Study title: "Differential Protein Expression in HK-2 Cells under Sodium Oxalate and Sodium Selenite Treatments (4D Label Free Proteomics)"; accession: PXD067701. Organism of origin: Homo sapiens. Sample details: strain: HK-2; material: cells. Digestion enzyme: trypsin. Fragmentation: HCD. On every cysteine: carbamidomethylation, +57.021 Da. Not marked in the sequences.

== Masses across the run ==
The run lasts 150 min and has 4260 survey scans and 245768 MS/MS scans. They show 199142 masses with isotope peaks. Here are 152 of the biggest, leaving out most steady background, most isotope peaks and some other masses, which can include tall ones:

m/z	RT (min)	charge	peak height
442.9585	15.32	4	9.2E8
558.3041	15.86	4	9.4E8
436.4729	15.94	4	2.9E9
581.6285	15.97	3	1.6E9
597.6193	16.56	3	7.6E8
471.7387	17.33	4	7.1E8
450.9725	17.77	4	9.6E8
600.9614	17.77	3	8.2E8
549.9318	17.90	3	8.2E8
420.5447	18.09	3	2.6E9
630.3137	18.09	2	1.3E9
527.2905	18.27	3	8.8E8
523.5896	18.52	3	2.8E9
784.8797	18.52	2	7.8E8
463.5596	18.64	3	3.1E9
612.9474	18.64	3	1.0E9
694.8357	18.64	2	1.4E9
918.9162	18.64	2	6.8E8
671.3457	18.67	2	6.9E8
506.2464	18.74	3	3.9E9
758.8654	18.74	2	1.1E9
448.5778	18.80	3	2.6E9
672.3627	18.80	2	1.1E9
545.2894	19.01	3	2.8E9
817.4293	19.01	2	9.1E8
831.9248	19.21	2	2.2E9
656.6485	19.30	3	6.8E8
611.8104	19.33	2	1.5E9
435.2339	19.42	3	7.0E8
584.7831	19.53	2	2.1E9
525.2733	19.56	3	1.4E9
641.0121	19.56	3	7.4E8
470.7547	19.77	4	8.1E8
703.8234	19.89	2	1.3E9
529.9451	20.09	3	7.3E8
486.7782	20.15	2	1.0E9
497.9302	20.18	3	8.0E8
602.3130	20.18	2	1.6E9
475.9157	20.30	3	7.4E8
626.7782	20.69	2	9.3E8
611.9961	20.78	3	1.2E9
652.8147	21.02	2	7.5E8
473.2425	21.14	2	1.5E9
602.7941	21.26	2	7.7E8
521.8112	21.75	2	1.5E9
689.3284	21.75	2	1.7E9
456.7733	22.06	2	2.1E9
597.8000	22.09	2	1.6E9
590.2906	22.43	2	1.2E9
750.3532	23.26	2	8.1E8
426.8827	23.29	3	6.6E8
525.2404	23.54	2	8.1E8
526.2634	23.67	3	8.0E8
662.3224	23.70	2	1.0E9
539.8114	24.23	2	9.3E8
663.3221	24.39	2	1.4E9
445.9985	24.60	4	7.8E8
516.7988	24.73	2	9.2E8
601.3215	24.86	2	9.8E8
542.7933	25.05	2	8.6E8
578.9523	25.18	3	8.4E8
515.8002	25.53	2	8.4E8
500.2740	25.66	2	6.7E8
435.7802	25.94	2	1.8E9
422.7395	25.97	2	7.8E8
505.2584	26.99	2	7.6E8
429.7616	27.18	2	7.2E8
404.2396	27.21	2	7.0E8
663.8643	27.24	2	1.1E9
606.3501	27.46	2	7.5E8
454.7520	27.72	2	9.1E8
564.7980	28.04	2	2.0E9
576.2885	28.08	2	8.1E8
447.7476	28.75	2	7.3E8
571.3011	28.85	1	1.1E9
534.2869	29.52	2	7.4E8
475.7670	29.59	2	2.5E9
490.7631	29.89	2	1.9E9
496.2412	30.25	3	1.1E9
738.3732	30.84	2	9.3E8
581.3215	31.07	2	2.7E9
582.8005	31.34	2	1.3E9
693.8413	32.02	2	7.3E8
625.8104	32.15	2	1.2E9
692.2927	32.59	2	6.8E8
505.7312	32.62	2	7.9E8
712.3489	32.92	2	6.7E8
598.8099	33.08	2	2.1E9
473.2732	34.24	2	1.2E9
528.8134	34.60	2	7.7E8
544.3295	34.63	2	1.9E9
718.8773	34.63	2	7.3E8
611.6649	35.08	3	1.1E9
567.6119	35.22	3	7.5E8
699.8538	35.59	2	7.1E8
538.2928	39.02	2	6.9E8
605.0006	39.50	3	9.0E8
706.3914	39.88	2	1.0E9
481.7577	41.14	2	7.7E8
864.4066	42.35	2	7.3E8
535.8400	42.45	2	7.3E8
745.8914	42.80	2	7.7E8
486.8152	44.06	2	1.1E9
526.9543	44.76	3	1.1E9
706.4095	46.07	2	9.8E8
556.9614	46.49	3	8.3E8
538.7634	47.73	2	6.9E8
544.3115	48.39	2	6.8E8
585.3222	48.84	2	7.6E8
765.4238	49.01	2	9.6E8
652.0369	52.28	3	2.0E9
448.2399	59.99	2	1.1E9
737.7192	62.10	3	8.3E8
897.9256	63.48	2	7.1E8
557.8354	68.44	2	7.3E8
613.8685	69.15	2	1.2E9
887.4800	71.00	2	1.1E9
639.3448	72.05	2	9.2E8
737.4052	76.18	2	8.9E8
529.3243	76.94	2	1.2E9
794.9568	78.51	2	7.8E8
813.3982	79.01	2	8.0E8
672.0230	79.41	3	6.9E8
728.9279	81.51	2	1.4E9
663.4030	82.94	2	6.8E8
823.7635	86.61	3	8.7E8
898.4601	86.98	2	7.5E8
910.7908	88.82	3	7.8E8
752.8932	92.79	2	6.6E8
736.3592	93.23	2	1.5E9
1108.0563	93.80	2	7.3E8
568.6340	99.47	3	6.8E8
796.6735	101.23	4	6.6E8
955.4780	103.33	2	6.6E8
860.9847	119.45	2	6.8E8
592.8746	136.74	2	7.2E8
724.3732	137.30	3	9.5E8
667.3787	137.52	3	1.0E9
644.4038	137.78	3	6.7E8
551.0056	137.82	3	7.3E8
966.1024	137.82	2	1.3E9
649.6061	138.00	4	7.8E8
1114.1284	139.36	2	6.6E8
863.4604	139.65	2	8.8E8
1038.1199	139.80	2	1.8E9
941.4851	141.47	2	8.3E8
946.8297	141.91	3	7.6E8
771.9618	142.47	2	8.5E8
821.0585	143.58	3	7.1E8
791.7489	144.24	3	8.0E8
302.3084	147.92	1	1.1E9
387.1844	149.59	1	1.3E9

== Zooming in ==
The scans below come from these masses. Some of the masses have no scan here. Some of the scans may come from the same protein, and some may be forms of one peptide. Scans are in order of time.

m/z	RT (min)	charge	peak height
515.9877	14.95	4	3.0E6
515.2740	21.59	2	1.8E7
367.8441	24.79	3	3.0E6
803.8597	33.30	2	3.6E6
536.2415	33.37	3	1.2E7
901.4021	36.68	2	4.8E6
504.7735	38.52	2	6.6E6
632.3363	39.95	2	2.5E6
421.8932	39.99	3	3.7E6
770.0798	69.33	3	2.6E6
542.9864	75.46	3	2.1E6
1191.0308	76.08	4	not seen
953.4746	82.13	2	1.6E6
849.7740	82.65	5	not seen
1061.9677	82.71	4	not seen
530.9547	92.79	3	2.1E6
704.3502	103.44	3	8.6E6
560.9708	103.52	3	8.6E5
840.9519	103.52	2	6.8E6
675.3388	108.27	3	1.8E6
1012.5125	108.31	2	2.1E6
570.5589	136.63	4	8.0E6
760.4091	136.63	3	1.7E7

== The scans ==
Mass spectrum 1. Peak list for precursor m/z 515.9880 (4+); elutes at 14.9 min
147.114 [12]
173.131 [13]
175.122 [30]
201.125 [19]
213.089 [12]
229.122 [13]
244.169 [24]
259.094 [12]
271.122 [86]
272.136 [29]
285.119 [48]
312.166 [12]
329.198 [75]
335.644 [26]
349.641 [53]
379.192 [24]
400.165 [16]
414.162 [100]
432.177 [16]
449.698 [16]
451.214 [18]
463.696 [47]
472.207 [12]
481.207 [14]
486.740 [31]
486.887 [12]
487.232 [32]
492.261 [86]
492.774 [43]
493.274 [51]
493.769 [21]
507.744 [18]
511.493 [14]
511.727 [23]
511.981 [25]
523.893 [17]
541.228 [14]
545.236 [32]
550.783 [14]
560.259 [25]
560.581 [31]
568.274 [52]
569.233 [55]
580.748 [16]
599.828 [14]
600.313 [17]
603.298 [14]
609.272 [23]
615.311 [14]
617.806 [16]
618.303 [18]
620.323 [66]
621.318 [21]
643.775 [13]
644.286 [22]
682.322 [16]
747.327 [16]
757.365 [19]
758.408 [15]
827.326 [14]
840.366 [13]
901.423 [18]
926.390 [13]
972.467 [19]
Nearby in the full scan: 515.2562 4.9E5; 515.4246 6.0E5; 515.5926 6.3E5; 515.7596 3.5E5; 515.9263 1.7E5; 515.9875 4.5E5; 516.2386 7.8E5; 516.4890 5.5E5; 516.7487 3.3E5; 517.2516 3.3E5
Matches:
* RDCHEEVYAGSHQYPGR - high
Fragment matches: y1 (175.122), y3 (329.198), y4 (492.261), y5 (620.323), y6 (757.365), y6^2 (379.192), y8 (901.423), y8^2 (451.214), y9 (972.467), y9^2 (486.740), y10^2 (568.274), y11^2 (617.806), y12^2 (682.322), b2 (272.136), b3 (432.177), b4 (569.233), b4^2 (285.119), b5^2 (349.641), b6 (827.326), b6^2 (414.162), b7 (926.390), b7^2 (463.696), b8^2 (545.236), b9^2 (580.748), b12^3 (481.207), b13^3 (523.893), y3-NH3 (312.166), y5-NH3 (603.298), b11-H2O^2 (643.775), parent-NH3^4 (511.727), internal-EV-CO (201.125), internal-EV (229.122), internal-EE (259.094), parent-NH3^4 iso1 (511.981), y11^2 iso1 (618.303)

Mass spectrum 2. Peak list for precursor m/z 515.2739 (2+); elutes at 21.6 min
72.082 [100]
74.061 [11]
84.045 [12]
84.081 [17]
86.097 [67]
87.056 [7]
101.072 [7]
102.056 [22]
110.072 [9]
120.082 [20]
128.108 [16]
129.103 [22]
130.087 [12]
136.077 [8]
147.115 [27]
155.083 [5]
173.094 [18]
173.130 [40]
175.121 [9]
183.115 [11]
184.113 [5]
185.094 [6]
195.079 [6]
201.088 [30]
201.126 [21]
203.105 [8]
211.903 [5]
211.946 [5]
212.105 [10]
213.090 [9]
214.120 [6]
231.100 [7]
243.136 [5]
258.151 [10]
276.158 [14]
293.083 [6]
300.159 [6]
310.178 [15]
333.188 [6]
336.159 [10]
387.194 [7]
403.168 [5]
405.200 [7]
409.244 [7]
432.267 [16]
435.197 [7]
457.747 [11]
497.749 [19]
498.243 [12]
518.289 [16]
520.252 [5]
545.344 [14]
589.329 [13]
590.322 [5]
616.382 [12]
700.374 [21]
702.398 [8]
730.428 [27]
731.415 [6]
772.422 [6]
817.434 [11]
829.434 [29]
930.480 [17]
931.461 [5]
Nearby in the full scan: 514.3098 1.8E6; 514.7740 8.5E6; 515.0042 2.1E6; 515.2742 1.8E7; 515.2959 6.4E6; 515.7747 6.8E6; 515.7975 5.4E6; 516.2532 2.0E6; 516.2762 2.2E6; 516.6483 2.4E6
Matches:
* VTEGSFVYK - fairly high
Fragment matches: y1 (147.115), y2 (310.178), y3 (409.244), y6 (700.374), y7 (829.434), y8 (930.480), b2 (201.126), b4 (387.194), y1-H2O (129.103), y1-NH3 (130.087), b2-H2O (183.115), a2 (173.130), imm V (72.082), imm T (74.061), imm E-H2O (84.045), imm K-NH3 (84.081), imm E (102.056), imm F (120.082), imm Y (136.077)

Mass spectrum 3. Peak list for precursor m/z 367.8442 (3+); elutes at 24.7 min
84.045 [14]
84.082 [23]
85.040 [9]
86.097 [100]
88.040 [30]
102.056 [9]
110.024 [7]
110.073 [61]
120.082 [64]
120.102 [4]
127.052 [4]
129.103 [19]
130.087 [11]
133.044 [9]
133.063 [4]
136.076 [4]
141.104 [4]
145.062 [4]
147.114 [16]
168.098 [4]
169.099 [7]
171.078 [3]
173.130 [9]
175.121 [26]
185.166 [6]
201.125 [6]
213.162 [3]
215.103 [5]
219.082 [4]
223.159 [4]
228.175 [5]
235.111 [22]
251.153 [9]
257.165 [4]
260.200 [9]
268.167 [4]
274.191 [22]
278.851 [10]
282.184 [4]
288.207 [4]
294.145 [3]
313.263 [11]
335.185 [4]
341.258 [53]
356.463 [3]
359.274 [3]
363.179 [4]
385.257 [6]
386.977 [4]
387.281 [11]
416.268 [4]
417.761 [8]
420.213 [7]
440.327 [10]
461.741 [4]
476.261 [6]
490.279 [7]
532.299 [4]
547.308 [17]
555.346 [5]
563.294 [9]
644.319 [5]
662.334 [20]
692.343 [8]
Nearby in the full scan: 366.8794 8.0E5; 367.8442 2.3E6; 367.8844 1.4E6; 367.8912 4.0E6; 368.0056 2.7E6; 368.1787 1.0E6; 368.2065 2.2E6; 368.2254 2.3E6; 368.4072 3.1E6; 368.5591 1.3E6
Matches:
* FDFEEMKR - low
Fragment matches: y1 (175.121), y4 (563.294), y5 (692.343), y6^2 (420.213), a2 (235.111), imm E-H2O (84.045), imm K-NH3 (84.082), imm D (88.040), imm E (102.056), imm F (120.082)

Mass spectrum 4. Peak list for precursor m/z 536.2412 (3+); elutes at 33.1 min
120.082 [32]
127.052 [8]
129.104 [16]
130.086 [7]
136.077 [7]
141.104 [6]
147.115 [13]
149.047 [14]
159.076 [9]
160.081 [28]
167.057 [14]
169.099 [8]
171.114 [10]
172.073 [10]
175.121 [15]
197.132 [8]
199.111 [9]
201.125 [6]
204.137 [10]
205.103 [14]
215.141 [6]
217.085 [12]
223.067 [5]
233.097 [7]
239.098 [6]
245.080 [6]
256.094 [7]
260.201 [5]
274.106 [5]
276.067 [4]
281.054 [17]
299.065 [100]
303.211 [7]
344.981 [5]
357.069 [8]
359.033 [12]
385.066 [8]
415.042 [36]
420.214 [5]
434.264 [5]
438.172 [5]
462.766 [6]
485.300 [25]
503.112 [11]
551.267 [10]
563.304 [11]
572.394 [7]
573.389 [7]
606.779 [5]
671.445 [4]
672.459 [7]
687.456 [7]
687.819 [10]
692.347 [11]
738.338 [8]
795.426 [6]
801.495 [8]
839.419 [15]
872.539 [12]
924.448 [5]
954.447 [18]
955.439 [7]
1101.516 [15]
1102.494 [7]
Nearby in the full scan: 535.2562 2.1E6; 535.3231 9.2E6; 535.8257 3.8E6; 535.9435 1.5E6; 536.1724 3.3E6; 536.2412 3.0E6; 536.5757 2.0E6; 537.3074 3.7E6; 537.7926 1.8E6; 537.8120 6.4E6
Matches:
* MTGSEFDFEEMKR - high
Fragment matches: y1 (175.121), y3 (434.264), y4 (563.304), y5 (692.347), y6 (839.419), y6^2 (420.214), y7 (954.447), y8 (1101.516), y8^2 (551.267), y12^2 (738.338), b2 (233.097), y9-H2O^2 (606.779), a2 (205.103), internal-GSE-H2O (256.094), internal-GSE (274.106), imm F (120.082)

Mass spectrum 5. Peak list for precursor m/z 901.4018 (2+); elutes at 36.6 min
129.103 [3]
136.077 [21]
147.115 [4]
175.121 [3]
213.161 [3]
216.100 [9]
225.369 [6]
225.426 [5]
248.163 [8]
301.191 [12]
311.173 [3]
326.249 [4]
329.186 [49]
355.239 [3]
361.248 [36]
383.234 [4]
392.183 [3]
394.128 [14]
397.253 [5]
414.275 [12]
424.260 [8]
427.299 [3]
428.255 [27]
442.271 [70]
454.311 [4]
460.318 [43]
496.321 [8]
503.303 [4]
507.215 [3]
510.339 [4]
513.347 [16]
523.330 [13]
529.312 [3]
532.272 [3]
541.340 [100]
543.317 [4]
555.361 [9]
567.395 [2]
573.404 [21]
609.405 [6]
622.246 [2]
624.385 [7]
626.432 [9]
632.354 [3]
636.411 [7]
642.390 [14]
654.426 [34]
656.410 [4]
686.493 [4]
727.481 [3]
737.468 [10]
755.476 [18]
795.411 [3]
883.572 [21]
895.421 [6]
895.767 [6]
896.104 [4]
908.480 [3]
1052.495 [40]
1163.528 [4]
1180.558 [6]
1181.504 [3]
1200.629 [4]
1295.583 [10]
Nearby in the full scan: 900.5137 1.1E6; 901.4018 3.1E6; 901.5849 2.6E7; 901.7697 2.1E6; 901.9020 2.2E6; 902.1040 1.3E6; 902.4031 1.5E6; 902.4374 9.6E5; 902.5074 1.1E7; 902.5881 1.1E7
Matches:
* DDYLDQPCYETINR - fairly high
Fragment matches: y1 (175.121), y4 (503.303), y6 (795.411), y8 (1052.495), y9 (1180.558), y10 (1295.583), b3 (394.128), b4 (507.215), b5 (622.246), y9-NH3 (1163.528), imm Y (136.077)

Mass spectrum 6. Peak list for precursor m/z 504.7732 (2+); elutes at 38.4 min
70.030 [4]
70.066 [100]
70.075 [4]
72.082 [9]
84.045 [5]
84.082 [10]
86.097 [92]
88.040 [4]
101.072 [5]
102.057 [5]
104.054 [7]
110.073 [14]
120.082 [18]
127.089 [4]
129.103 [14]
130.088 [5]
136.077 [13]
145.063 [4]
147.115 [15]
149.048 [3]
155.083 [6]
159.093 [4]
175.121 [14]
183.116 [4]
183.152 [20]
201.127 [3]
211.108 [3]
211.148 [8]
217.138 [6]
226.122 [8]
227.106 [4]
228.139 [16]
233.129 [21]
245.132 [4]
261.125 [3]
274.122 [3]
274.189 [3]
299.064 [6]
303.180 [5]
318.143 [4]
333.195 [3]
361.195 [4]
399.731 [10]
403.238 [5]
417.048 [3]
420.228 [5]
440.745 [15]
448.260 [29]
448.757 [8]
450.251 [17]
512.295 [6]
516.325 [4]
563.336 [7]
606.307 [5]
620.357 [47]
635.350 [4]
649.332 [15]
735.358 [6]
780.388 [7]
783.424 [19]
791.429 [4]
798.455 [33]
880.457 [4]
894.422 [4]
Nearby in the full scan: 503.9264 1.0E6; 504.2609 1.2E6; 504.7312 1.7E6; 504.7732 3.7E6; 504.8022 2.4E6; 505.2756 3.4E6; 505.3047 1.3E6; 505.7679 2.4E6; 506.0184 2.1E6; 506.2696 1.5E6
Matches:
* AGPYGIFAGR - high
Fragment matches: y1 (175.121), y3 (303.180), y4 (450.251), y5 (563.336), y6 (620.357), y7 (783.424), y8^2 (440.745), b3 (226.122), a2 (101.072), internal-GP-CO (127.089), internal-GP (155.083), internal-PY-CO (233.129), internal-PY (261.125), imm P (70.066), imm L/I (86.097), imm F (120.082), imm Y (136.077)

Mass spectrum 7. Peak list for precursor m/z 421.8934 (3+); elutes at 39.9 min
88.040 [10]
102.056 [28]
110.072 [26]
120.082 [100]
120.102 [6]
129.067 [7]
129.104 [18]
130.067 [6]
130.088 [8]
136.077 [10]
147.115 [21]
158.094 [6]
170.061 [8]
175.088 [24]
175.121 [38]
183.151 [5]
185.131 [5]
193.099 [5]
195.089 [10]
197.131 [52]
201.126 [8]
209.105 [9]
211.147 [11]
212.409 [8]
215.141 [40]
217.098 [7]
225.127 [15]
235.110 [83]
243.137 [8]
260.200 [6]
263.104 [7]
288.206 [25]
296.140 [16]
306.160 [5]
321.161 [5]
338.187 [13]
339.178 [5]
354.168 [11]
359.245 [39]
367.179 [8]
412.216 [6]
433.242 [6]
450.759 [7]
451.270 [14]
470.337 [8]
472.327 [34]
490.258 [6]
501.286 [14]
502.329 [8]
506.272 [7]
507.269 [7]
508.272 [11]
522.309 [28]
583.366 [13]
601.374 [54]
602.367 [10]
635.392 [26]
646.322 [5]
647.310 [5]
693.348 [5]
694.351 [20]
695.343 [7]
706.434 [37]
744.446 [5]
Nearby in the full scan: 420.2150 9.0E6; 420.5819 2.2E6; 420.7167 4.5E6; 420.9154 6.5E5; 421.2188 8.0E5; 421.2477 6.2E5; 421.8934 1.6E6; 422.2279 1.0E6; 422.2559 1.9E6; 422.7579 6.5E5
Matches:
* DFTGHALALYR - high
Fragment matches: y1 (175.121), y2 (338.187), y3 (451.270), y4 (522.309), y5 (635.392), y6 (706.434), y8^2 (450.759), y9^2 (501.286), b2 (263.104), y1-NH3 (158.094), y2-NH3 (321.161), a1 (88.040), a2 (235.110), internal-TGH (296.140), internal-TGHA (367.179), imm H (110.072), imm F (120.082), imm Y (136.077)

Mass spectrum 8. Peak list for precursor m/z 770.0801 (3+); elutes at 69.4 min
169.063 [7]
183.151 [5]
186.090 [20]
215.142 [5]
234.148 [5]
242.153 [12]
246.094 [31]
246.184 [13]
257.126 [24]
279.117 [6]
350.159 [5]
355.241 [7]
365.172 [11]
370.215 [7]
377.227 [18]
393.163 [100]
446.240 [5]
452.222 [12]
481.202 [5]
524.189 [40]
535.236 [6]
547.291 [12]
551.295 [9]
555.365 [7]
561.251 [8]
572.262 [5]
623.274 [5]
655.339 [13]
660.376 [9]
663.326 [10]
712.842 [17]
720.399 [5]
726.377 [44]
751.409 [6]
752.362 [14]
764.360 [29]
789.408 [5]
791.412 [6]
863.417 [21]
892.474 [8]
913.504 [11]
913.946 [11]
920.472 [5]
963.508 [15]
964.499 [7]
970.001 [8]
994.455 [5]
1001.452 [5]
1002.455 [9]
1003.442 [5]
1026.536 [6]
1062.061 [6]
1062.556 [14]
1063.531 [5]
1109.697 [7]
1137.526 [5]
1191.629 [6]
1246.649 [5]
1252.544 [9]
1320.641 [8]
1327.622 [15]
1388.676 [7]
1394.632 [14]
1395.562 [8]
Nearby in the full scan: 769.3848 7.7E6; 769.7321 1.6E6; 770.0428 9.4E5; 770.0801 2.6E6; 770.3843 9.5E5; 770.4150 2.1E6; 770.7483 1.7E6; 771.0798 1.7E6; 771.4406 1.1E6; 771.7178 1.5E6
Matches:
* GQALITFEKEEVAQNVVSMSK - high
Fragment matches: y2 (234.148), y4 (452.222), y5 (551.295), y8 (892.474), y9 (963.508), y10 (1062.556), y11 (1191.629), y12 (1320.641), y14^2 (789.408), y17^2 (970.001), y18^2 (1026.536), y19^2 (1062.061), b2 (186.090), b3 (257.126), b4 (370.215), b11 (1246.649), b2-NH3 (169.063), b17-NH3^2 (920.472)

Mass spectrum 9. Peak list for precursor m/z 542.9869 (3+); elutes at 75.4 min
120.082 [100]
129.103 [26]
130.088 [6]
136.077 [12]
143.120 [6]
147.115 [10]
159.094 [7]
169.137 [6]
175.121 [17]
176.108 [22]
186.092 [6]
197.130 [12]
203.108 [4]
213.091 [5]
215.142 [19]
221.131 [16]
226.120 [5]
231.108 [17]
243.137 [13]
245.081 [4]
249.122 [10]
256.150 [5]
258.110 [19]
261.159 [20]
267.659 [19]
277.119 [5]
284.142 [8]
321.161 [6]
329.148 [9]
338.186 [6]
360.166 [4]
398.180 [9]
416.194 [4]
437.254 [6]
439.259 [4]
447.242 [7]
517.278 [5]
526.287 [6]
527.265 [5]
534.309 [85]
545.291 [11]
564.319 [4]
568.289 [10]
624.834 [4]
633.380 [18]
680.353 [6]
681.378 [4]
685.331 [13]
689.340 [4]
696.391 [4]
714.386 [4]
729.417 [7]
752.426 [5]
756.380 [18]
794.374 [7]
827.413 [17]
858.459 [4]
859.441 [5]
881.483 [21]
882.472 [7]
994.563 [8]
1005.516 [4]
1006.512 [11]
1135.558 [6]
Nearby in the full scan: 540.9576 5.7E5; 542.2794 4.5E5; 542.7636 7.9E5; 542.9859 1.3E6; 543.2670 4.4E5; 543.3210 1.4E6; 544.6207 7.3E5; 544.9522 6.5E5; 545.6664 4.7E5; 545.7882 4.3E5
Matches:
* ANKPLLDEIVPVYR - high
Fragment matches: y1 (175.121), y2 (338.186), y3 (437.254), y4 (534.309), y4^2 (267.659), y5 (633.380), b2 (186.092), b7 (752.426), b8 (881.483), b9 (994.563), y2-NH3 (321.161), y4-NH3 (517.278), internal-PLLD (439.259), imm Y (136.077)

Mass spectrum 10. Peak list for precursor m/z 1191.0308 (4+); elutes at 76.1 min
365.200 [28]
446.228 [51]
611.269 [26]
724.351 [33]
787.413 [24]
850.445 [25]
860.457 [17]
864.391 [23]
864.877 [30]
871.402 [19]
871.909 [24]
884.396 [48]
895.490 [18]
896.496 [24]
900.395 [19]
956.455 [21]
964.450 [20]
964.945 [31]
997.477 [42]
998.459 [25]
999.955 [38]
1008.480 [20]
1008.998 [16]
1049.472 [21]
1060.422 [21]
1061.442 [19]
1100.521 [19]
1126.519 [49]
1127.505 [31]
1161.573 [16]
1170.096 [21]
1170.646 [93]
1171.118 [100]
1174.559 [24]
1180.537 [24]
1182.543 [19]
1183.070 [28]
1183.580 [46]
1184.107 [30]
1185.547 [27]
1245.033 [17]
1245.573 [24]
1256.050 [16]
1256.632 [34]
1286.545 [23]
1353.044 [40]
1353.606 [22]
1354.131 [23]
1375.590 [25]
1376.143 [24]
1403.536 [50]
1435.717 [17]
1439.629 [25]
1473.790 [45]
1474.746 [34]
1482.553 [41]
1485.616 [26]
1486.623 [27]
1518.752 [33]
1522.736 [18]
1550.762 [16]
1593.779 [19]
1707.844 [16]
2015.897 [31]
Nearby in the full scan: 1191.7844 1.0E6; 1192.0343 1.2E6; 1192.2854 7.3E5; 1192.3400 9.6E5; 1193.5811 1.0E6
Matches:
* NHIMDLCIECQANQASATSEECTVAWGVCNHAFHFHCISR - fairly high
Fragment matches: y7 (956.455), y9 (1174.559), y14^2 (871.402), y15^2 (964.450), y16^2 (999.955), y17^2 (1049.472), b3 (365.200), b5 (611.269), b6 (724.351), b7 (884.396), b8 (997.477), b9 (1126.519), b10 (1286.545), b12 (1485.616), b14^2 (864.391), y14^2 iso1 (871.909), y15^2 iso1 (964.945), b12 iso1 (1486.623)

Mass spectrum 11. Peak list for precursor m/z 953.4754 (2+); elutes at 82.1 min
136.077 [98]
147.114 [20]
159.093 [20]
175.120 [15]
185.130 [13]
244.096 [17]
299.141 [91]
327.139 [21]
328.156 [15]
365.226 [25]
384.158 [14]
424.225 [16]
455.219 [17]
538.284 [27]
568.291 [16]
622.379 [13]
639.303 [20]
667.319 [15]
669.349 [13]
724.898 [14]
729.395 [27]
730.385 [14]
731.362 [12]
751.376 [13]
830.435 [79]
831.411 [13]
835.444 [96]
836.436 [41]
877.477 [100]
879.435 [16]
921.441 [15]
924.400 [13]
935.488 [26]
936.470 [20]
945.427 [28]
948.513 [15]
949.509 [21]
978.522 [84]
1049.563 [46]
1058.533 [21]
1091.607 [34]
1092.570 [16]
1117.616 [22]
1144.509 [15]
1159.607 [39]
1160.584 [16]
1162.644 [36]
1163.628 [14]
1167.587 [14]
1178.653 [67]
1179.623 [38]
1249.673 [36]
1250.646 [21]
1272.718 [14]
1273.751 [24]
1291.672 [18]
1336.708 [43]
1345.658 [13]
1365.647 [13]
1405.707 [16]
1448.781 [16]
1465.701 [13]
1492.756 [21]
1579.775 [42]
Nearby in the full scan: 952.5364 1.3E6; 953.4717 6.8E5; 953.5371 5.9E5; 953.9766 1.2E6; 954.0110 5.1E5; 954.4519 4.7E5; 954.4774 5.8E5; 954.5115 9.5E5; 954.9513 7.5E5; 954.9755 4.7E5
Matches:
* YYGGESASITPLEDLYK - high
Fragment matches: y1 (147.114), y4 (538.284), y7 (877.477), y8 (978.522), y9 (1091.607), y10 (1178.653), y11 (1249.673), y12 (1336.708), y15 (1579.775), b2 (327.139), b3 (384.158), a2 (299.141), internal-GGE (244.096), internal-PLED (455.219), internal-PLEDLY (731.362), imm Y (136.077)

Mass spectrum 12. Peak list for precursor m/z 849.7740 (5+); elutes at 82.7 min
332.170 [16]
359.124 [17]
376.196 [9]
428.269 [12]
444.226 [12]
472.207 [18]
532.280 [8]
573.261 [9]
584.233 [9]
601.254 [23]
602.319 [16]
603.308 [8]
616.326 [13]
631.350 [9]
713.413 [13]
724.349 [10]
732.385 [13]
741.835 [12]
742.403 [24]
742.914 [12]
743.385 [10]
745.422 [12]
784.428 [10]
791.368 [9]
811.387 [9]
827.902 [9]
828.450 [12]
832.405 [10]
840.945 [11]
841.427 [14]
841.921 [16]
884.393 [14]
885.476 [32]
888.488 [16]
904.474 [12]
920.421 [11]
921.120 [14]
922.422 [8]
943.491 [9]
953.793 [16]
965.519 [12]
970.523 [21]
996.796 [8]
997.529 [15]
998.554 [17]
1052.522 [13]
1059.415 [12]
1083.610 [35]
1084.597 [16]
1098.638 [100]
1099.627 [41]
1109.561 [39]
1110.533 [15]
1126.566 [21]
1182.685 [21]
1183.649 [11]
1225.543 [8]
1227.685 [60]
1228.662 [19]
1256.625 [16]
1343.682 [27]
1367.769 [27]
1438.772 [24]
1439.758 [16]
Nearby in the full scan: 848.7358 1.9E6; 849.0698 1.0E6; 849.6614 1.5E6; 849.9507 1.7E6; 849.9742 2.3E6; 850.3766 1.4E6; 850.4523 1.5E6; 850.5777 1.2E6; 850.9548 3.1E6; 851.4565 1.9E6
Matches:
* NHIMDLCIECQANQASATSEECTVAWGVCNHAFHFH - low
Fragment matches: y10 (1225.543), y12^2 (741.835), y13^2 (791.368), b6 (724.349)

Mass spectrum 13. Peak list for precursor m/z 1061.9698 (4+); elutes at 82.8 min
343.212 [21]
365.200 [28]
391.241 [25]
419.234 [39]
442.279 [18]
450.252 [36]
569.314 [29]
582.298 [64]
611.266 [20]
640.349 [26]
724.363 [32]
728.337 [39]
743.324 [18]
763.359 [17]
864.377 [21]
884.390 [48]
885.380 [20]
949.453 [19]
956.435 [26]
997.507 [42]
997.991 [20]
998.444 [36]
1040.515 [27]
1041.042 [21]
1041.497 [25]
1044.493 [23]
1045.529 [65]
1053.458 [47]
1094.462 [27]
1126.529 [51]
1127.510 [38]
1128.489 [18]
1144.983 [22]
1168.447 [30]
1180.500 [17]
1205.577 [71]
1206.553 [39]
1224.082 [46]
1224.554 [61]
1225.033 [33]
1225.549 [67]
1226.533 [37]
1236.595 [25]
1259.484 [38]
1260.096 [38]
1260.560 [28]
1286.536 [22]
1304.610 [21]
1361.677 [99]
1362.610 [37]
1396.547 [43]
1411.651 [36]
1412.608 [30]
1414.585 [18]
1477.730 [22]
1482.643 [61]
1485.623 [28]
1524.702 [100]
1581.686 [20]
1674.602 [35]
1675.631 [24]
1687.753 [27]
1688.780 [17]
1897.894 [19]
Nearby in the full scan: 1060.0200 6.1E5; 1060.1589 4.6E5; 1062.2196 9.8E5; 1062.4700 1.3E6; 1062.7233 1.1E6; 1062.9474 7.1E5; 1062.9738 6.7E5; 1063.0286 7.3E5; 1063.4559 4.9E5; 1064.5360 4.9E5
Compared with scan 10, the neutral mass is about 516.24 Da lighter. Shared peaks include that scan's b3, b5, b7, b10, b12 and b14^2.
Matches:
* NHIMDLCIECQANQASATSEECTVAWGVCNHAFHFH - fairly high
Fragment matches: y10 (1225.549), y12 (1482.643), y13 (1581.686), y18^2 (1094.462), y19^2 (1144.983), y20^2 (1180.500), b3 (365.200), b5 (611.266), b7 (884.390), b10 (1286.536), b11 (1414.585), b12 (1485.623), b12^2 (743.324), b14^2 (864.377), b20-H2O^2 (1128.489)

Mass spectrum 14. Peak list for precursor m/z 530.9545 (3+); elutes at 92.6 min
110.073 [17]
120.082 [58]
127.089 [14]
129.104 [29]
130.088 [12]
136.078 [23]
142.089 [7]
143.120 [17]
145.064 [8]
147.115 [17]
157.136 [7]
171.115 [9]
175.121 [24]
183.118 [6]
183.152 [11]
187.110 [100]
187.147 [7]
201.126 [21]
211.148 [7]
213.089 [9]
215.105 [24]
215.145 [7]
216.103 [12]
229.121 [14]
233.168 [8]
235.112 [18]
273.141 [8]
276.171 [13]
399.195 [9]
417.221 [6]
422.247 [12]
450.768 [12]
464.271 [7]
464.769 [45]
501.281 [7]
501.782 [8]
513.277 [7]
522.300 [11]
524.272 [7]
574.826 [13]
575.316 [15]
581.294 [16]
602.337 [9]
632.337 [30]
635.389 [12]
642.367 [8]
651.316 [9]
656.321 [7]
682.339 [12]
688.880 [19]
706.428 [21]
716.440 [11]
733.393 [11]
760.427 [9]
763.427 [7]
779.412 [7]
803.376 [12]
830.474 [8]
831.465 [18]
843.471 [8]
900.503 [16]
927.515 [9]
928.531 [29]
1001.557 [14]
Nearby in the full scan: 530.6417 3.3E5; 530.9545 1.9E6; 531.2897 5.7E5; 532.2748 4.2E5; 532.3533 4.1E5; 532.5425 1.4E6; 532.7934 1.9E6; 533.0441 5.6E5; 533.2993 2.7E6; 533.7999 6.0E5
Relative to scan 7, this peptide measures about 327.18 Da heavier. Shared peaks include that scan's y1, y4, y5, y6 and y9^2.
Matches:
* DVIDFTGHALALYR - high
Fragment matches: y1 (175.121), y4 (522.300), y5 (635.389), y6 (706.428), y7 (843.471), y7^2 (422.247), y8 (900.503), y9 (1001.557), y9^2 (501.281), y11^2 (632.337), y12^2 (688.880), b2 (215.105), a2 (187.110), internal-ID-CO (201.126), internal-ID (229.121), imm H (110.073), imm F (120.082), imm Y (136.078), y9^2 iso1 (501.782)

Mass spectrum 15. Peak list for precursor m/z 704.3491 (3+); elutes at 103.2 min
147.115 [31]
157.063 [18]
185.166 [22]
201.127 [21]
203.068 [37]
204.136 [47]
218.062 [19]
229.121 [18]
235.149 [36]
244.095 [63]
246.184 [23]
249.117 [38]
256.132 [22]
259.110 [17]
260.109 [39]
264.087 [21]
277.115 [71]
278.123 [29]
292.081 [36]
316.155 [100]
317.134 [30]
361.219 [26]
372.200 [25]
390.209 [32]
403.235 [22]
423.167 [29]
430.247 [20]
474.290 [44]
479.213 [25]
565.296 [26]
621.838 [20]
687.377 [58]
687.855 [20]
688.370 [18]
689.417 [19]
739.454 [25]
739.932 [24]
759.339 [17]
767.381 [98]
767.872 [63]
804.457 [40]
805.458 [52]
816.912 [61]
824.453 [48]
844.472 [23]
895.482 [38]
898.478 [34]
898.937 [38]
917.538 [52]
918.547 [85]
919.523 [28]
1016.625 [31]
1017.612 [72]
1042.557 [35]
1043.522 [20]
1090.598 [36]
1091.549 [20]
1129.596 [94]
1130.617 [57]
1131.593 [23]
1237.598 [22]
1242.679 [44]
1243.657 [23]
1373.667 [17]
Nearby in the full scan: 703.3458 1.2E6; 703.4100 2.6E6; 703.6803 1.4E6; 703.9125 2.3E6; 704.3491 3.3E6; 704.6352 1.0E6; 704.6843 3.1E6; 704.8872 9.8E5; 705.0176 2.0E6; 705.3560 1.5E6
Matches:
* SDIYVCMISFAHNVAAQGK - high
Fragment matches: y1 (147.115), y2 (204.136), y4 (403.235), y7 (687.377), y8 (824.453), y9 (895.482), y10 (1042.557), y11 (1129.596), y11^2 (565.296), y12 (1242.679), y12^2 (621.838), y14^2 (767.381), y15^2 (816.912), b2 (203.068), b3 (316.155), b4 (479.213), y5-NH3^2 (229.121)

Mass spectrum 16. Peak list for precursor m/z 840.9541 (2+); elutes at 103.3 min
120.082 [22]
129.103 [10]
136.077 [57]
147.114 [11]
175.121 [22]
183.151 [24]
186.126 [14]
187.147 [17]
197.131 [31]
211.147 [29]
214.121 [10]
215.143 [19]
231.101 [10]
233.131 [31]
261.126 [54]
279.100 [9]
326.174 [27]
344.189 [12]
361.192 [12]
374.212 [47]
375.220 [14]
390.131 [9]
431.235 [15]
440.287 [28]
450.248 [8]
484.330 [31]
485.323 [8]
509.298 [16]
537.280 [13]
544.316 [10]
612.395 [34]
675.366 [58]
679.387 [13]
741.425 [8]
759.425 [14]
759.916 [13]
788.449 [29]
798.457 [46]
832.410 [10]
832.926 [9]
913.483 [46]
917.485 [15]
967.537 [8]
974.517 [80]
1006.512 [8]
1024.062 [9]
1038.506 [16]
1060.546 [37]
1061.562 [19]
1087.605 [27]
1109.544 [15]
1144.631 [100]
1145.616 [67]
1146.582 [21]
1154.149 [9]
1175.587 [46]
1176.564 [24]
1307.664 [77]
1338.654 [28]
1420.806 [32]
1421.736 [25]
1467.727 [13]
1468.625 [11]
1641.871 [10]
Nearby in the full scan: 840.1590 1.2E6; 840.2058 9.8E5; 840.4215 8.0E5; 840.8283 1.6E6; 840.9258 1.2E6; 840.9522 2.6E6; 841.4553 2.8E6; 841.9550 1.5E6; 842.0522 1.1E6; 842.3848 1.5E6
Matches:
* YPLYGLGELPQGFAR - high
Fragment matches: y1 (175.121), y4 (450.248), y6 (675.366), y7 (788.449), y8 (917.485), y9 (974.517), y10 (1087.605), y11 (1144.631), y14^2 (759.425), b2 (261.126), b3 (374.212), b4 (537.280), y3-H2O (375.220), a2 (233.131), internal-PL-CO (183.151), internal-PL (211.147), internal-PLYG (431.235), internal-PLYGL (544.316), imm F (120.082), imm Y (136.077)

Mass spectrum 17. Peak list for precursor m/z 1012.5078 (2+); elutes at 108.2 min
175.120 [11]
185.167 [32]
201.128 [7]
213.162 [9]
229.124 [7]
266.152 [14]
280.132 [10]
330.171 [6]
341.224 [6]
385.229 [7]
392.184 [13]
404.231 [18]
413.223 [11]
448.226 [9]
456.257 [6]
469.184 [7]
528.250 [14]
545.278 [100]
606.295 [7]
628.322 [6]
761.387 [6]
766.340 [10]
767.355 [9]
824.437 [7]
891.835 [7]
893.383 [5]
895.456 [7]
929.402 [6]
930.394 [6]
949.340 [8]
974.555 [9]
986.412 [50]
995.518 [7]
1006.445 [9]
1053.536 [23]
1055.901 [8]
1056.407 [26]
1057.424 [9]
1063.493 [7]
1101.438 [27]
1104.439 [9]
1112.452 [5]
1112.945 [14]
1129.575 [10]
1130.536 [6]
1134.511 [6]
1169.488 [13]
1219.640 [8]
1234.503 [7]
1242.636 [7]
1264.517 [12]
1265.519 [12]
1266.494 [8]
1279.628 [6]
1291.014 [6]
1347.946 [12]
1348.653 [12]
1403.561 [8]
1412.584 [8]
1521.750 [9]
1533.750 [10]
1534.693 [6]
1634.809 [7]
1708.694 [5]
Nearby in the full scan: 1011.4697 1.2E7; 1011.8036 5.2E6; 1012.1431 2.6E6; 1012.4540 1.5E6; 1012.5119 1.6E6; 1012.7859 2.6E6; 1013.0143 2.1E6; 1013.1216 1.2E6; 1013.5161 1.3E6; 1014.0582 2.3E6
Against scan 15, this peptide measures about 87.02 Da lighter. Shared peaks include that scan's y8 and y11. Moved by the same mass: that scan's b4 to 392.184 (b3 here).
Matches:
* DIYVCMISFAHNVAAQGK - low
Fragment matches: y8 (824.437), y11 (1129.575), y12 (1242.636), y14 (1533.750), y14^2 (767.355), b3 (392.184)

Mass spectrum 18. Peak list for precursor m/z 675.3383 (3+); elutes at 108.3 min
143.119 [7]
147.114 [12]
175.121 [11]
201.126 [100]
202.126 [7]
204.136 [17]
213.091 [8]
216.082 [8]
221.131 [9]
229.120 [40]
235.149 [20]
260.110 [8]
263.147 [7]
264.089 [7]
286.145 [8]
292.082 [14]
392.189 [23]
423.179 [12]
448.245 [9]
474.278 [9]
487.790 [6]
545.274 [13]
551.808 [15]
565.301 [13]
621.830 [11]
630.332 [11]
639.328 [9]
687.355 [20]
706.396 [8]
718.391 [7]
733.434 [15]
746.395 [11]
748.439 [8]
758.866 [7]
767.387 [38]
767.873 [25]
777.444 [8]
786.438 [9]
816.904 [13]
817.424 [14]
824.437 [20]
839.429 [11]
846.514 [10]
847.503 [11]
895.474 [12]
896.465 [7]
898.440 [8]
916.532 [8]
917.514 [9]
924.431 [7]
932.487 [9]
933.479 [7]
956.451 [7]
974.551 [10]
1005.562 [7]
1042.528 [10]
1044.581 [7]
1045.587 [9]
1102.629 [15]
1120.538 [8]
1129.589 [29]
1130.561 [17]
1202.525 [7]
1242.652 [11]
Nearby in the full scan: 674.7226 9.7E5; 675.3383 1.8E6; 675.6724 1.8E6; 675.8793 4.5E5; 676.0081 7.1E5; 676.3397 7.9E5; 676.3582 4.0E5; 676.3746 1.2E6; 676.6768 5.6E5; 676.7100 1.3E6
Relative to scan 15, the neutral mass is about 87.03 Da lighter. Shared peaks include that scan's y8, y9, y11, y11^2, y12, y12^2, y14^2 and y15^2. Moved by the same mass: scan 15's b3 to 229.120 (b2 here), b4 to 392.189 (b3 here).
Matches:
* DIYVCMISFAHNVAAQGK - high
Fragment matches: y1 (147.114), y2 (204.136), y5 (474.278), y8 (824.437), y9 (895.474), y9^2 (448.245), y10 (1042.528), y11 (1129.589), y11^2 (565.301), y12 (1242.652), y12^2 (621.830), y13^2 (687.355), y14^2 (767.387), y15^2 (816.904), y16^2 (898.440), b2 (229.120), b3 (392.189), y14-NH3^2 (758.866), a2 (201.126), internal-VC (260.110), internal-CM (292.082)

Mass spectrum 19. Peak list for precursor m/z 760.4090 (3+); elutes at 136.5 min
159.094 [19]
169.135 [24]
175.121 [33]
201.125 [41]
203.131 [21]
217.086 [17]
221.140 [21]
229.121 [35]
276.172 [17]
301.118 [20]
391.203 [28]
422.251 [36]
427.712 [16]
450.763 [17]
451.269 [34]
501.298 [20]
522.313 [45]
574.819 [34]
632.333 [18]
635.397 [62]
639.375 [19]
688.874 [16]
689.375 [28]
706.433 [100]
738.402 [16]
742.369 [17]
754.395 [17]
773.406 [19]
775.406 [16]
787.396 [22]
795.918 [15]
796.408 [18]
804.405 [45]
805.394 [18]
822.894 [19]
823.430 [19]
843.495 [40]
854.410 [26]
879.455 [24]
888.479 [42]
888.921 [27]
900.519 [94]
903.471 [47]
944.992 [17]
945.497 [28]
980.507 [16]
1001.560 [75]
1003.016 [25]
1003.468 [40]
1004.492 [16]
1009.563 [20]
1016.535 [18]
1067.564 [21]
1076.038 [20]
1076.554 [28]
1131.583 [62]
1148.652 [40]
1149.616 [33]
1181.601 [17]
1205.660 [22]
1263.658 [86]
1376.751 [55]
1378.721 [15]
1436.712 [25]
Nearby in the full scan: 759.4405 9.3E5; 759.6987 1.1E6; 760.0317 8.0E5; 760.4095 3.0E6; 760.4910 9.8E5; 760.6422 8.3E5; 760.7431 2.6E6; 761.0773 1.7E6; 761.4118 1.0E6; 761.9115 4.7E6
Compared with scan 14, this peptide measures about 688.36 Da heavier. The peaks in common include that scan's y1, y5, y6, y7^2, y8, y9, y11^2 and y12^2. Shifted by that mass: scan 14's b2 to 903.471 (b8 here).
Matches:
* KFDLGQDVIDFTGHALALYR - high
Fragment matches: y1 (175.121), y3 (451.269), y4 (522.313), y5 (635.397), y6 (706.433), y7 (843.495), y7^2 (422.251), y8 (900.519), y8^2 (450.763), y9 (1001.560), y10 (1148.652), y10^2 (574.819), y11 (1263.658), y11^2 (632.333), y12 (1376.751), y12^2 (688.874), y13^2 (738.402), y14^2 (795.918), y16^2 (888.479), y17^2 (944.992), y19^2 (1076.038), b2 (276.172), b3 (391.203), b6 (689.375), b7 (804.405), b8 (903.471), b9 (1016.535), b10 (1131.583), b13 (1436.712), b14^2 (787.396), b15^2 (822.894), b16^2 (879.455), y19-NH3^2 (1067.564), parent-H2O^3 (754.395), internal-DL-CO (201.125), internal-DL (229.121), internal-GQD (301.118), y17^2 iso1 (945.497)

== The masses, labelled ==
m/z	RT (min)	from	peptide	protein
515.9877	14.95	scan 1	RDCHEEVYAGSHQYPGR	ACBD3
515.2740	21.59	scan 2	VTEGSFVYK	GDI2
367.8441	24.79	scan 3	FDFEEMKR (uncertain)	GDI2, if the peptide is right
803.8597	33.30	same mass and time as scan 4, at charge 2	MTGSEFDFEEMKR	GDI2
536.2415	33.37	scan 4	MTGSEFDFEEMKR	GDI2
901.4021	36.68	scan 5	DDYLDQPCYETINR	GDI2
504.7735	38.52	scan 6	AGPYGIFAGR	PGRMC2
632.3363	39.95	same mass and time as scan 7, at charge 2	DFTGHALALYR	GDI2 (or a close relative)
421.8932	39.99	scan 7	DFTGHALALYR	GDI2 (or a close relative)
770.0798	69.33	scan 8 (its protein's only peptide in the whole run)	GQALITFEKEEVAQNVVSMSK	NMI (rests on one peptide)
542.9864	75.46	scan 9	ANKPLLDEIVPVYR	ACBD3
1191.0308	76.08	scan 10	NHIMDLCIECQANQASATSEECTVAWGVCNHAFHFHCISR	RBX1
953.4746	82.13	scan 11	YYGGESASITPLEDLYK	GDI2
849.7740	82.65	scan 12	NHIMDLCIECQANQASATSEECTVAWGVCNHAFHFH (only a guess)	RBX1, if the peptide is right
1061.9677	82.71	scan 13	NHIMDLCIECQANQASATSEECTVAWGVCNHAFHFH	RBX1
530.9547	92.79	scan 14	DVIDFTGHALALYR	GDI2 (or a close relative)
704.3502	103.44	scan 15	SDIYVCMISFAHNVAAQGK	GDI2
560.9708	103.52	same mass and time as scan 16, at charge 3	YPLYGLGELPQGFAR	GDI2 (or a close relative)
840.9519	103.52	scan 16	YPLYGLGELPQGFAR	GDI2 (or a close relative)
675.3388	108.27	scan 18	DIYVCMISFAHNVAAQGK	GDI2
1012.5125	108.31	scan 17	DIYVCMISFAHNVAAQGK (uncertain)	GDI2, if the peptide is right
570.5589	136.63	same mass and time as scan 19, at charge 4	KFDLGQDVIDFTGHALALYR	GDI2 (or a close relative)
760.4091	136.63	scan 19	KFDLGQDVIDFTGHALALYR	GDI2 (or a close relative)

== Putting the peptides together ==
- Scans 1 and 9: 2 peptides of Golgi resident protein GCP60 (ACBD3, Q9H3P7). These scans cover residues 471-501 of its 528 residues.
- Scans 2, 4, 5, 7, 11, 14, 15, 16, 18 and 19: 10 peptides of Rab GDP dissociation inhibitor beta (GDI2, P50395). These scans cover residues 38-54, 104-112, 174-193, 195-208, 226-240, 330-348 and 424-436 of its 445 residues. 4 of the peptides could also come from a close relative. Scans 3 and 17 may belong here too.
- Scans 10 and 13: 2 peptides of E3 ubiquitin-protein ligase RBX1 (RBX1, P62877). These scans cover residues 47-86 of its 108 residues. Scan 12 may belong here too.